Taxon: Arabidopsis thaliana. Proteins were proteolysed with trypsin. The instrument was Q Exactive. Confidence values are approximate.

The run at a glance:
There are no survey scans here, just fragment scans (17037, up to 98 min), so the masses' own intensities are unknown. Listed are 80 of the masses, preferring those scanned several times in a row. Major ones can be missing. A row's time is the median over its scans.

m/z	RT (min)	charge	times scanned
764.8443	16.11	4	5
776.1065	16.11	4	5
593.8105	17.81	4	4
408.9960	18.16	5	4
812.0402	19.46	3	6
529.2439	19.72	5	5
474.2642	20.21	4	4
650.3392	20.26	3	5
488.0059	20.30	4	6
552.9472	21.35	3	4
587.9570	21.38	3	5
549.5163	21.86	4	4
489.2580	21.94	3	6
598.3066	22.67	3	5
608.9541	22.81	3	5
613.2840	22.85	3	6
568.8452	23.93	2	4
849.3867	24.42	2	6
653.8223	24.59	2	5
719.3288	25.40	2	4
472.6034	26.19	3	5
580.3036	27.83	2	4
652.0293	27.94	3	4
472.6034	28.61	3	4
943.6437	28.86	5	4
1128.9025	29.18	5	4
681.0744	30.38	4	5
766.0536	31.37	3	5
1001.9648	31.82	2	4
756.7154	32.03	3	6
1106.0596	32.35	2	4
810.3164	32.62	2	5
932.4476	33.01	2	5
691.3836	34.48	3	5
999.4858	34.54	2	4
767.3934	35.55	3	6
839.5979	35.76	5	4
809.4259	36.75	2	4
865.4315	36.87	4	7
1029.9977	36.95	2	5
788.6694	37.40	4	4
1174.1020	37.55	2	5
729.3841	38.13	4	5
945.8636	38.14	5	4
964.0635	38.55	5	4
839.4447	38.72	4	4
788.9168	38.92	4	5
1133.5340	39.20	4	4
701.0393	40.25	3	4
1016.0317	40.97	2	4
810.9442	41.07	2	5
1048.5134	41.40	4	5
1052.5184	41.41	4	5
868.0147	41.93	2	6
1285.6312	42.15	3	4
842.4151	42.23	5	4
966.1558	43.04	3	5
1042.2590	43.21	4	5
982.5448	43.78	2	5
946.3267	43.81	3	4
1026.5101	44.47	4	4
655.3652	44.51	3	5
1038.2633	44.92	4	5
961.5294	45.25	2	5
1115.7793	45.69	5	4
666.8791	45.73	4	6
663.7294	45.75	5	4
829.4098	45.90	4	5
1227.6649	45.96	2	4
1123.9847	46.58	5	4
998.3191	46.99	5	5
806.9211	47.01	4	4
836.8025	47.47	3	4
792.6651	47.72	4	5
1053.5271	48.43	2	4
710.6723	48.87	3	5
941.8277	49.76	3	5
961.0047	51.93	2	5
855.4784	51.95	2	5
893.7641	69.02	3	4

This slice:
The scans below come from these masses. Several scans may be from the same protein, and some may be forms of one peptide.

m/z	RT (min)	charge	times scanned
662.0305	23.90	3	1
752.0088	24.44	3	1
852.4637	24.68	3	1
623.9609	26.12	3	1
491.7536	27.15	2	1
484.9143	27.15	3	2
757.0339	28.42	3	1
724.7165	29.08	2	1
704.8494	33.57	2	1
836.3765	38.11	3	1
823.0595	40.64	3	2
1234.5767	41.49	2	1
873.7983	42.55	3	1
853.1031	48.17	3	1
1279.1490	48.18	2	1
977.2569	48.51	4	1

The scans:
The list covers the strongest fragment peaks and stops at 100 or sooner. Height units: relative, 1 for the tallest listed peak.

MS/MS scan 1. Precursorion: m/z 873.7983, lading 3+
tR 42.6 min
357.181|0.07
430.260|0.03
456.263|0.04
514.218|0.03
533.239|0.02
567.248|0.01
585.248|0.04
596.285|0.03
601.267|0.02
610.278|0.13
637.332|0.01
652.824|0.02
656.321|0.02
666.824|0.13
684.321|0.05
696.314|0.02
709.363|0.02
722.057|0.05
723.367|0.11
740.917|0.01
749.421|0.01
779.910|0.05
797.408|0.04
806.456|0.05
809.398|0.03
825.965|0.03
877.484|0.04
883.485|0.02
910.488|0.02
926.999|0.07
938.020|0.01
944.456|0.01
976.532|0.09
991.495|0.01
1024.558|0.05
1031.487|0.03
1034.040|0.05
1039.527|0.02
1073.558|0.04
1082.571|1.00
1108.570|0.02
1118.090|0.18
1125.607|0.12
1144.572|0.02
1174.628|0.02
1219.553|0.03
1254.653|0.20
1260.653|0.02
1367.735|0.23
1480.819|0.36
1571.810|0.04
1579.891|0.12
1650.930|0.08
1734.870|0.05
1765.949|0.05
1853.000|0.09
Likeliest peptide: VGDLAPDVSDAVLLETFAGRYPSVK
Estimated confidence: confident
Source protein: Polyadenylate-binding protein RBP47A (RBP47A, F4I3B3)
What each peak is: 357.181 internal-GDLA | 514.218 internal-PDVSD | 740.917 y13++ | 749.421 y6 | 806.456 y7 | 825.965 y15++ | 877.484 y8 | 883.485 y16++ | 926.999 y17++ | 976.532 y18++ | 1024.558 y9 | 1034.040 y19++ | 1073.558 y20-H2O++ | 1082.571 y20++ | 1108.570 y10-NH3 | 1118.090 y21++ | 1125.607 y10 | 1174.628 y22++ | 1254.653 y11 | 1260.653 y24++ | 1367.735 y12 | 1480.819 y13 | 1579.891 y14 | 1650.930 y15 | 1765.949 y16 | 1853.000 y17

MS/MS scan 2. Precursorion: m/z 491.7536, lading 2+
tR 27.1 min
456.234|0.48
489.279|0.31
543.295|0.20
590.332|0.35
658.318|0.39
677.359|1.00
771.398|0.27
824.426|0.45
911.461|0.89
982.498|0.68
Likeliest peptide: ASFSTGEKR
Estimated confidence: confident
Source protein: Polyadenylate-binding protein RBP47A (RBP47A, F4I3B3) (or a close relative)
What each peak is: 456.234 y8++ | 489.279 y4 | 590.332 y5 | 677.359 y6 | 824.426 y7 | 911.461 y8 | 982.498 parent

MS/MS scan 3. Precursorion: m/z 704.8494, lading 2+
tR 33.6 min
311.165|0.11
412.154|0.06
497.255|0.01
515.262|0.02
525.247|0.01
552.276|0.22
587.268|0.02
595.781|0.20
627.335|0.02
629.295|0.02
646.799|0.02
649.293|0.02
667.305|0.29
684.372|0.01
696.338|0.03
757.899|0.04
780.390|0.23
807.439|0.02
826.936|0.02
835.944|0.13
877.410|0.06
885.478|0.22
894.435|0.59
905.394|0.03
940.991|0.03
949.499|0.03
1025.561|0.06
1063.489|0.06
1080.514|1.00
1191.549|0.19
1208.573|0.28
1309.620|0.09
Likeliest peptide: VTQWNLDFTER
Estimated confidence: confident
Source protein: Phospho-2-dehydro-3-deoxyheptonate aldolase (At1g22410, Q9SK84)
What each peak is: 497.255 b4-H2O | 515.262 b4 | 552.276 y4 | 595.781 y9-H2O++ | 646.799 y10-NH3++ | 649.293 y5-H2O | 667.305 y5 | 696.338 parent-NH3++ | 780.390 y6 | 877.410 y7-NH3 | 894.435 y7 | 1063.489 y8-NH3 | 1080.514 y8 | 1191.549 y9-NH3 | 1208.573 y9 | 1309.620 y10

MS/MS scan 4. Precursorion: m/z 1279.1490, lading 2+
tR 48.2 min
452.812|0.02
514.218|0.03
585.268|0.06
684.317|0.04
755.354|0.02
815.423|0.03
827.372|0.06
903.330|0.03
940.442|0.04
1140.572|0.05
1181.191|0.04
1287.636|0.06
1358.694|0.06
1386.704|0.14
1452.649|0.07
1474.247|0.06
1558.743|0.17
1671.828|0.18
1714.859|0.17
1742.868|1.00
Likeliest peptide: RASENGPDLSIFVGDLAPDVSDAVL
Estimated confidence: fairly confident
Source protein: Polyadenylate-binding protein RBP47A (RBP47A, F4I3B3)
What each peak is: 514.218 internal-PDVSD | 815.423 y8 | 827.372 b8 | 940.442 b9 | 1140.572 b11 | 1287.636 b12 | 1386.704 b13 | 1558.743 b15 | 1671.828 b16 | 1742.868 b17

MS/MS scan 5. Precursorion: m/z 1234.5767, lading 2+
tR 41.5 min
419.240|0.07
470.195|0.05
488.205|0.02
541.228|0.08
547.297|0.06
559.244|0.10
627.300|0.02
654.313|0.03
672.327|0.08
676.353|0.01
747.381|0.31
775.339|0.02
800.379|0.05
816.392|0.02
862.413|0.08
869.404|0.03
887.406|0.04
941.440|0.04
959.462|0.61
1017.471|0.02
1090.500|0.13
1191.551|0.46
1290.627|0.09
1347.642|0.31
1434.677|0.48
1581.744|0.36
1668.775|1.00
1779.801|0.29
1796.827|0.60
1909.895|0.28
Likeliest peptide: SAAEEALQSFSGVTMPN[Deamidated]AEQPFR
Estimated confidence: confident
Source protein: Polyadenylate-binding protein RBP47A (RBP47A, F4I3B3)
What each peak is: 419.240 y3 | 470.195 b5-H2O | 488.205 b5 | 541.228 b6-H2O | 547.297 y4 | 559.244 b6 | 654.313 b7-H2O | 672.327 b7 | 676.353 y5 | 747.381 y6 | 800.379 b8 | 862.413 y7 | 869.404 b9-H2O | 887.406 b9 | 941.440 y8-H2O | 959.462 y8 | 1017.471 b10-NH3 | 1090.500 y9 | 1191.551 y10 | 1290.627 y11 | 1347.642 y12 | 1434.677 y13 | 1581.744 y14 | 1668.775 y15 | 1779.801 y16-NH3 | 1796.827 y16 | 1909.895 y17

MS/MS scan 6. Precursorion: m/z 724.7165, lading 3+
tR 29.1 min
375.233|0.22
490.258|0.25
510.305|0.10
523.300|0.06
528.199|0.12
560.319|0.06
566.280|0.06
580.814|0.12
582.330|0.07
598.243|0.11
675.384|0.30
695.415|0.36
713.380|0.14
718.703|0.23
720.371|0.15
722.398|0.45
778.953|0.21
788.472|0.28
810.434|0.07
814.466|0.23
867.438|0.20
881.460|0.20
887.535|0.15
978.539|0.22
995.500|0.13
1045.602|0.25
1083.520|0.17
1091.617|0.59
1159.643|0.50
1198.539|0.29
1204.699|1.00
Likeliest peptide: QSAEEAIGNLNGTVIGKN[Deamidated]TVR
Estimated confidence: confident
Source protein: Polyadenylate-binding protein RBP47A (RBP47A, F4I3B3)
What each peak is: 375.233 y3 | 490.258 y4 | 523.300 y10++ | 528.199 b5-NH3 | 598.243 b6-H2O | 675.384 y6 | 718.703 parent-H2O+++ | 722.398 y14++ | 778.953 y15++ | 788.472 y7 | 814.466 y16++ | 887.535 y8 | 1045.602 y10 | 1159.643 y11

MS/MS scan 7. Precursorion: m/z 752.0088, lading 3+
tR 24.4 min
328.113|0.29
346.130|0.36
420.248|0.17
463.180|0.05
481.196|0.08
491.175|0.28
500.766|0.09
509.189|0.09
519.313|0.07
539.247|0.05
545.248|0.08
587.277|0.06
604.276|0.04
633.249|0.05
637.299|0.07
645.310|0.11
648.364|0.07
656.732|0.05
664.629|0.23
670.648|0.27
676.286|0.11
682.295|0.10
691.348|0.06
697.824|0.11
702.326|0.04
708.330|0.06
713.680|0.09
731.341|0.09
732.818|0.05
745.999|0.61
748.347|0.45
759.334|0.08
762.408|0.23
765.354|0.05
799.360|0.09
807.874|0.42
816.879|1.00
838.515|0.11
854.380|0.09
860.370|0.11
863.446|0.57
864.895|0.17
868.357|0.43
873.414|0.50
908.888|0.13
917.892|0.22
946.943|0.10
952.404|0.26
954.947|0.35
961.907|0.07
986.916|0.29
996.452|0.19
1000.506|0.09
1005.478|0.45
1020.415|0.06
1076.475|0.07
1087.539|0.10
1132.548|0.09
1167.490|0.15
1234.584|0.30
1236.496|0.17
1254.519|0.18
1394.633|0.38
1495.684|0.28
Likeliest peptide: DETYLHTC[Carbamidomethyl]FSHTNEVSSVK
Estimated confidence: confident
Source protein: Polyadenylate-binding protein RBP47A (RBP47A, F4I3B3)
What each peak is: 328.113 b3-H2O | 346.130 b3 | 420.248 y4 | 481.196 a4 | 491.175 b4-H2O | 500.766 y9++ | 509.189 b4 | 519.313 y5 | 648.364 y6 | 670.648 y17+++ | 697.824 y12++ | 731.341 a6 | 745.999 parent-H2O+++ | 748.347 y13++ | 759.334 b6 | 762.408 y7 | 807.874 y14-H2O++ | 816.879 y14++ | 860.370 b7 | 863.446 y8 | 864.895 y15-NH3++ | 868.357 b14++ | 873.414 y15++ | 908.888 b15-H2O++ | 917.892 b15++ | 952.404 b16-H2O++ | 954.947 y16++ | 996.452 y17-H2O++ | 1000.506 y9 | 1005.478 y17++ | 1020.415 b8 | 1087.539 y10 | 1167.490 b9 | 1234.584 y11 | 1236.496 b10-H2O | 1254.519 b10 | 1394.633 y12 | 1495.684 y13

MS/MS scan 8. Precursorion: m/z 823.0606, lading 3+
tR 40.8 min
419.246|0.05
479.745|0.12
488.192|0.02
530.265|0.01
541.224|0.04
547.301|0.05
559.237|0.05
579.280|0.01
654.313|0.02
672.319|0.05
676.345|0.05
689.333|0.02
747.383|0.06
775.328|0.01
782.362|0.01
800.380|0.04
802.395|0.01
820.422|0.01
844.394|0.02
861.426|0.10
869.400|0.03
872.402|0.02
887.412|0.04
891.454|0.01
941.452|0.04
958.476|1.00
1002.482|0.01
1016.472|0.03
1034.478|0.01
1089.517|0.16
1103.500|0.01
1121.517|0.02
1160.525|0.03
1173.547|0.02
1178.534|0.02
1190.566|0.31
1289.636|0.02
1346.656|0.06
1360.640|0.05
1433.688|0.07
Relative to scan 5, this peptide measures about 0.98 Da lighter. Shared peaks include scan 5's b6, b7, b8, b9, y3, y4, y5 and y6. Moved by the same mass: that scan's y7 to 861.426, y8 to 958.476, y9 to 1089.517, y10 to 1190.566, y11 to 1289.636.
Likeliest peptide: SAAEEALQSFSGVTMPNAEQPFR
Estimated confidence: confident
Source protein: Polyadenylate-binding protein RBP47A (RBP47A, F4I3B3)
What each peak is: 419.246 y3 | 479.745 y8++ | 541.224 b6-H2O | 547.301 y4 | 559.237 b6 | 654.313 b7-H2O | 672.319 b7 | 676.345 y5 | 747.383 y6 | 782.362 b8-H2O | 800.380 b8 | 844.394 y7-NH3 | 861.426 y7 | 869.400 b9-H2O | 887.412 b9 | 941.452 y8-NH3 | 958.476 y8 | 1016.472 b10-H2O | 1034.478 b10 | 1089.517 y9 | 1103.500 b11-H2O | 1121.517 b11 | 1160.525 b12-H2O | 1173.547 y10-NH3 | 1178.534 b12 | 1190.566 y10 | 1289.636 y11 | 1346.656 y12 | 1360.640 b14-H2O | 1433.688 y13

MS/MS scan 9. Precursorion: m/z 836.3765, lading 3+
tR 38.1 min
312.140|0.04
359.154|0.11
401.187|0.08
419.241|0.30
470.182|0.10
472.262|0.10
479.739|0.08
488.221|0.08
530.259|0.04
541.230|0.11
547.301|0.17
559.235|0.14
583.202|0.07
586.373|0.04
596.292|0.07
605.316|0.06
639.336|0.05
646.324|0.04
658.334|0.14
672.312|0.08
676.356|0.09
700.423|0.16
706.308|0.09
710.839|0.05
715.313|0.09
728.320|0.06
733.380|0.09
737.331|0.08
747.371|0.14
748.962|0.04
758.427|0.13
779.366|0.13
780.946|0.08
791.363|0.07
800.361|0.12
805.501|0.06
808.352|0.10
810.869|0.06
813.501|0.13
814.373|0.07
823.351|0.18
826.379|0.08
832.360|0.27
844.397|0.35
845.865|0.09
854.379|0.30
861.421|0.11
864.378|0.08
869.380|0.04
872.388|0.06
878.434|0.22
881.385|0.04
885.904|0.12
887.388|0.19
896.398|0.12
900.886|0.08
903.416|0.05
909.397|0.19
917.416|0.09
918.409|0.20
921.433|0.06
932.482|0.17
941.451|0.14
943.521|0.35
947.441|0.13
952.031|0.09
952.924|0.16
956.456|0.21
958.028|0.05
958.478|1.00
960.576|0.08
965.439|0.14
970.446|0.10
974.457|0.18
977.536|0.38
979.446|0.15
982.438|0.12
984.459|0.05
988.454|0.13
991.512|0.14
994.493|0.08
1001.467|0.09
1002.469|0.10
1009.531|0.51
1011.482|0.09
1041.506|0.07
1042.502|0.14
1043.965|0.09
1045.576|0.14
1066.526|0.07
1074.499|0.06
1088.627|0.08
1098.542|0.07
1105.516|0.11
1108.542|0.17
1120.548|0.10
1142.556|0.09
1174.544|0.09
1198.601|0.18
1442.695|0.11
Likeliest peptide: none found

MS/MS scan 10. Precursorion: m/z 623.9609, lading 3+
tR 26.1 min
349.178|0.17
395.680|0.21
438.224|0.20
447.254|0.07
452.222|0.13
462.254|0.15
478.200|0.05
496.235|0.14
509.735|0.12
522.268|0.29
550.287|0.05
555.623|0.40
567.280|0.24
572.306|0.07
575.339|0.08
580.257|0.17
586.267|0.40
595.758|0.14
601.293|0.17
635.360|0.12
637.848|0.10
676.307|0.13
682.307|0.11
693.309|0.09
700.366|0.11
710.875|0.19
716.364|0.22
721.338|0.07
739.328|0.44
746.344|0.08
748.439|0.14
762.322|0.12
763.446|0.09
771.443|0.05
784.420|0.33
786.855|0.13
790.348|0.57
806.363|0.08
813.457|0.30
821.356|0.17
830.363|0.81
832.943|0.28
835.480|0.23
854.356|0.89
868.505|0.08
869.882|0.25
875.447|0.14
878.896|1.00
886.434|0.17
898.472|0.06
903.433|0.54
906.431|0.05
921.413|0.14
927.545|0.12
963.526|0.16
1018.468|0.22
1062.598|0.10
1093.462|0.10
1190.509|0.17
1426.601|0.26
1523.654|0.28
Likeliest peptide: LPSYRGDNIN[Deamidated]GDAFDSK
Estimated confidence: confident
Source protein: Phospho-2-dehydro-3-deoxyheptonate aldolase (At1g22410, Q9SK84)
What each peak is: 349.178 y3 | 452.222 b8++ | 567.280 y5 | 586.267 y16+++ | 676.307 internal-PSYRGD | 682.307 y6 | 739.328 y7 | 786.855 y14++ | 821.356 y15-H2O++ | 830.363 y15++ | 854.356 y8 | 869.882 y16-H2O++ | 875.447 a8 | 878.896 y16++ | 903.433 b8

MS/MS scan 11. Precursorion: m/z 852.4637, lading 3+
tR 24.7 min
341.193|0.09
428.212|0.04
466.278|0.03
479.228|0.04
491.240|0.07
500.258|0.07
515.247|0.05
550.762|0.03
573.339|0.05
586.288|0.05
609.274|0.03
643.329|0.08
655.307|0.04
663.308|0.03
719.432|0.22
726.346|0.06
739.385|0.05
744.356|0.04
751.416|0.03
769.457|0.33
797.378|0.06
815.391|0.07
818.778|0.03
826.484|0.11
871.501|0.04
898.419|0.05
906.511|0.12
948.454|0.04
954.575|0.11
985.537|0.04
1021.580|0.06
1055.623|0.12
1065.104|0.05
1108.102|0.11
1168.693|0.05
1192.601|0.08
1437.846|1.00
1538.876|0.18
Likeliest peptide: TPAASSASAATTTPATLTK[Carbamidomethyl]PVGVNVGK
Estimated confidence: leaning
Source protein: Phospho-2-dehydro-3-deoxyheptonate aldolase (At1g22410, Q9SK84), if the peptide is right
What each peak is: 428.212 b5 | 515.247 b6 | 573.339 y6 | 586.288 b7 | 655.307 b8-H2O | 719.432 y14++ | 726.346 b9-H2O | 744.356 b9 | 769.457 y8 | 797.378 b10-H2O | 815.391 b10 | 818.778 y26+++ | 898.419 b11-H2O | 906.511 y18++ | 954.575 y9 | 985.537 y20++ | 1055.623 y10 | 1108.102 y23++ | 1168.693 y11 | 1437.846 y14 | 1538.876 y15

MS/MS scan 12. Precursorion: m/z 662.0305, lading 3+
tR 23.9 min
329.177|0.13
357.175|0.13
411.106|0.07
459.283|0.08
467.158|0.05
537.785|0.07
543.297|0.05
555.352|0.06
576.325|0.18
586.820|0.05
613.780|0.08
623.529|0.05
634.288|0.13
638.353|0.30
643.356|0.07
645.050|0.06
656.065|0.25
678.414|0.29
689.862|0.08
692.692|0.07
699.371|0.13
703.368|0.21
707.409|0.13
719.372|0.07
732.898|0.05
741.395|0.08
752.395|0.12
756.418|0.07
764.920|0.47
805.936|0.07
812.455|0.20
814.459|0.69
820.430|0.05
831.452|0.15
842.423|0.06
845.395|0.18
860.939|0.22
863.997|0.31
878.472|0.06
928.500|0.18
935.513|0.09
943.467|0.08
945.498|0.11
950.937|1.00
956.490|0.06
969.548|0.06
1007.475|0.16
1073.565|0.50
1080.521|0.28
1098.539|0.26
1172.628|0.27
Likeliest peptide: AGEVVDKLVGANKEDLQAK
Estimated confidence: confident
Source protein: Thioredoxin H4 (TRX4, Q39239)
What each peak is: 329.177 y3-NH3 | 357.175 b4 | 459.283 y4 | 576.325 y16+++ | 586.820 y11++ | 638.353 y18+++ | 643.356 y12++ | 699.371 b7 | 703.368 y6 | 707.409 y13++ | 756.418 y14-NH3++ | 764.920 y14++ | 805.936 y15-NH3++ | 812.455 b8 | 814.459 y15++ | 831.452 y7 | 863.997 y16++ | 928.500 y17++ | 945.498 y8 | 1073.565 y10 | 1172.628 y11

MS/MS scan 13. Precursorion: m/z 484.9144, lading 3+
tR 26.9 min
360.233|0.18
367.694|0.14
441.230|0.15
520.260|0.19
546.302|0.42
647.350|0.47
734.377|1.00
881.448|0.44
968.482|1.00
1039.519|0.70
Likeliest peptide: LNWASFSTGEK[Carbamidomethyl]R
Estimated confidence: doubtful
Other contenders: INWASFSTGEK[Carbamidomethyl]R (doubtful)
Leucine and isoleucine cannot be told apart here.
Source protein: Polyadenylate-binding protein RBP47A (RBP47A, F4I3B3) (or a close relative), if the peptide is right
What each peak is, taking the likeliest candidate: 360.233 y2 | 367.694 y6++ | 441.230 y7++ | 520.260 y9++ | 546.302 y4 | 647.350 y5 | 734.377 y6 | 881.448 y7 | 968.482 y8 | 1039.519 y9

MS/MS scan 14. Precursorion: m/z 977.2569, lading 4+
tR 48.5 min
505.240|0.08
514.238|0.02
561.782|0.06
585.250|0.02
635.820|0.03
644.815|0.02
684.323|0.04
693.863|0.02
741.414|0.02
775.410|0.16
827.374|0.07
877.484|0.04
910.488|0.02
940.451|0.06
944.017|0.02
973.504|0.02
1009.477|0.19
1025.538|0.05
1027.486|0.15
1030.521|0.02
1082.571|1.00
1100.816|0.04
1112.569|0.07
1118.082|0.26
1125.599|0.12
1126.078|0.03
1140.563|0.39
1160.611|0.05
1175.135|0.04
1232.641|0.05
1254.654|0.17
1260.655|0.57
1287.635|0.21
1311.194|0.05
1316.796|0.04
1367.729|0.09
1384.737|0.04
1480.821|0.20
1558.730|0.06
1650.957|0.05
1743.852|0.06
Relative to scan 1, this peptide measures about 1286.63 Da heavier. Shared peaks include that scan's y8, y10, y11, y12, y13, y20++, y21++ and y24++.
Likeliest peptide: RASENGPDLSIFVGDLAPDVSDAVLLETFAGRYPSVK
Estimated confidence: fairly confident
Source protein: Polyadenylate-binding protein RBP47A (RBP47A, F4I3B3)
What each peak is: 505.240 b10-H2O++ | 514.238 b10++ | 561.782 b11-H2O++ | 585.250 internal-PDVSDA | 693.863 b13++ | 827.374 b8 | 877.484 y8 | 940.451 b9 | 1009.477 b10-H2O | 1025.538 y19-NH3++ | 1027.486 b10 | 1082.571 y20++ | 1112.569 a11 | 1118.082 y21++ | 1125.599 y10 | 1140.563 b11 | 1254.654 y11 | 1260.655 y24++ | 1287.635 b12 | 1367.729 y12 | 1480.821 y13 | 1558.730 b15

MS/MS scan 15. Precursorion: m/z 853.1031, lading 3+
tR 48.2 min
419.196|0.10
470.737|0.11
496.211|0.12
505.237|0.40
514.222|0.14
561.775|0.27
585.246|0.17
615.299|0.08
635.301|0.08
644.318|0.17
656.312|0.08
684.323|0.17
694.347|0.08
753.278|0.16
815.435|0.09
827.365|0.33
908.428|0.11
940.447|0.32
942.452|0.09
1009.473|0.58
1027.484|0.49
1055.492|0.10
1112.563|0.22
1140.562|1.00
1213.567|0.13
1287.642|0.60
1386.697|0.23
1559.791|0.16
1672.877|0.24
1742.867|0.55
Same neutral mass as scan 4, in a different charge state and at about the same time. Shared peaks include that scan's b8, b9, b11, b12, b13 and b17.
Likeliest peptide: RASENGPDLSIFVGDLAPDVSDAVL
Estimated confidence: fairly confident
Source protein: Polyadenylate-binding protein RBP47A (RBP47A, F4I3B3)
What each peak is: 505.237 b10-H2O++ | 561.775 b11-H2O++ | 585.246 internal-PDVSDA | 644.318 b12++ | 827.365 b8 | 940.447 b9 | 1009.473 b10-H2O | 1027.484 b10 | 1112.563 a11 | 1140.562 b11 | 1287.642 b12 | 1386.697 b13 | 1742.867 b17

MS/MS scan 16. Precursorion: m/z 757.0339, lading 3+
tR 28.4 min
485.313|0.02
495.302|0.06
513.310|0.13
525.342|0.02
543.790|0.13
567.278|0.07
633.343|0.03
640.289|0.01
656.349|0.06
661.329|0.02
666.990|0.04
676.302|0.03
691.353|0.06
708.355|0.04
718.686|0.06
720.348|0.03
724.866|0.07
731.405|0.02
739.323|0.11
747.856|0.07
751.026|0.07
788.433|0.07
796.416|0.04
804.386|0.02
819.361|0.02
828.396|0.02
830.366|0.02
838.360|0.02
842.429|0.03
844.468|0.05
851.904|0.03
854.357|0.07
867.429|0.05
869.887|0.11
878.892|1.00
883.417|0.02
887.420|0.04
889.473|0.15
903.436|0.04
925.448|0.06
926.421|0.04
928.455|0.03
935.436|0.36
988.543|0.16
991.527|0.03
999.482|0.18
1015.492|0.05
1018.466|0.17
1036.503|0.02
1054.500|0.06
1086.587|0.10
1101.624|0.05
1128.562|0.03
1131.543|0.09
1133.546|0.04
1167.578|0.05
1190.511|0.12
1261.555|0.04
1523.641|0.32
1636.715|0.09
Against scan 10, this peptide measures about 399.22 Da heavier. The peaks in common include scan 10's y5, y7, y8, y15++ and y16++.
Likeliest peptide: DGVKLPSYRGDNIN[Deamidated]GDAFDSK
Estimated confidence: fairly confident
Source protein: Phospho-2-dehydro-3-deoxyheptonate aldolase (At1g22410, Q9SK84)
What each peak is: 513.310 b5 | 567.278 y5 | 676.302 internal-PSYRGD | 718.686 y20+++ | 739.323 y7 | 751.026 parent-H2O+++ | 830.366 y15++ | 842.429 b8-H2O | 851.904 b16++ | 854.357 y8 | 869.887 y16-H2O++ | 878.892 y16++ | 887.420 b17++ | 926.421 y17-H2O++ | 935.436 y17++ | 999.482 y18++ | 1018.466 b19++

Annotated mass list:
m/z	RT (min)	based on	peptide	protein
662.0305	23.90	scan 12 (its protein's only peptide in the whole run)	AGEVVDKLVGANKEDLQAK	TRX4 (rests on one peptide)
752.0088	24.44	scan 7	DETYLHTC[Carbamidomethyl]FSHTNEVSSVK	RBP47A
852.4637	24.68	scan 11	TPAASSASAATTTPATLTK[Carbamidomethyl]PVGVNVGK (uncertain)	Phospho-2-dehydro-3-deoxyheptonate aldolase (Q9SK84), if the peptide is right
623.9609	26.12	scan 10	LPSYRGDNIN[Deamidated]GDAFDSK	Phospho-2-dehydro-3-deoxyheptonate aldolase (Q9SK84)
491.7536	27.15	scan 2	ASFSTGEKR	RBP47A (or a close relative)
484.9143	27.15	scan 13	LNWASFSTGEK[Carbamidomethyl]R (only a guess)	RBP47A (or a close relative), if the peptide is right
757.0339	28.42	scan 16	DGVKLPSYRGDNIN[Deamidated]GDAFDSK	Phospho-2-dehydro-3-deoxyheptonate aldolase (Q9SK84)
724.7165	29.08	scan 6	QSAEEAIGNLNGTVIGKN[Deamidated]TVR	RBP47A
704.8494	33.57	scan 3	VTQWNLDFTER	Phospho-2-dehydro-3-deoxyheptonate aldolase (Q9SK84)
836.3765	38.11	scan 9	unassigned	-
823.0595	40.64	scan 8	SAAEEALQSFSGVTMPNAEQPFR	RBP47A
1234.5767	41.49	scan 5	SAAEEALQSFSGVTMPN[Deamidated]AEQPFR	RBP47A
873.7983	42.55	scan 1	VGDLAPDVSDAVLLETFAGRYPSVK	RBP47A
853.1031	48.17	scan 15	RASENGPDLSIFVGDLAPDVSDAVL	RBP47A
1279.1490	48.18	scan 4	RASENGPDLSIFVGDLAPDVSDAVL	RBP47A
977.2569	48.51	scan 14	RASENGPDLSIFVGDLAPDVSDAVLLETFAGRYPSVK	RBP47A

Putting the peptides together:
- Scans 1, 2, 4, 5, 6, 7, 8, 14 and 15: 7 peptides of Polyadenylate-binding protein RBP47A (RBP47A, F4I3B3). These scans cover residues 131-149, 171-193, 197-241 and 373-393 of its 445 residues. 1 of the peptides could also come from a close relative. Scan 13 may belong here too.
- Scans 3, 10 and 16: 3 peptides of Phospho-2-dehydro-3-deoxyheptonate aldolase (At1g22410, Q9SK84). These scans cover residues 195-215 and 252-262 of its 527 residues. Scan 11 may belong here too.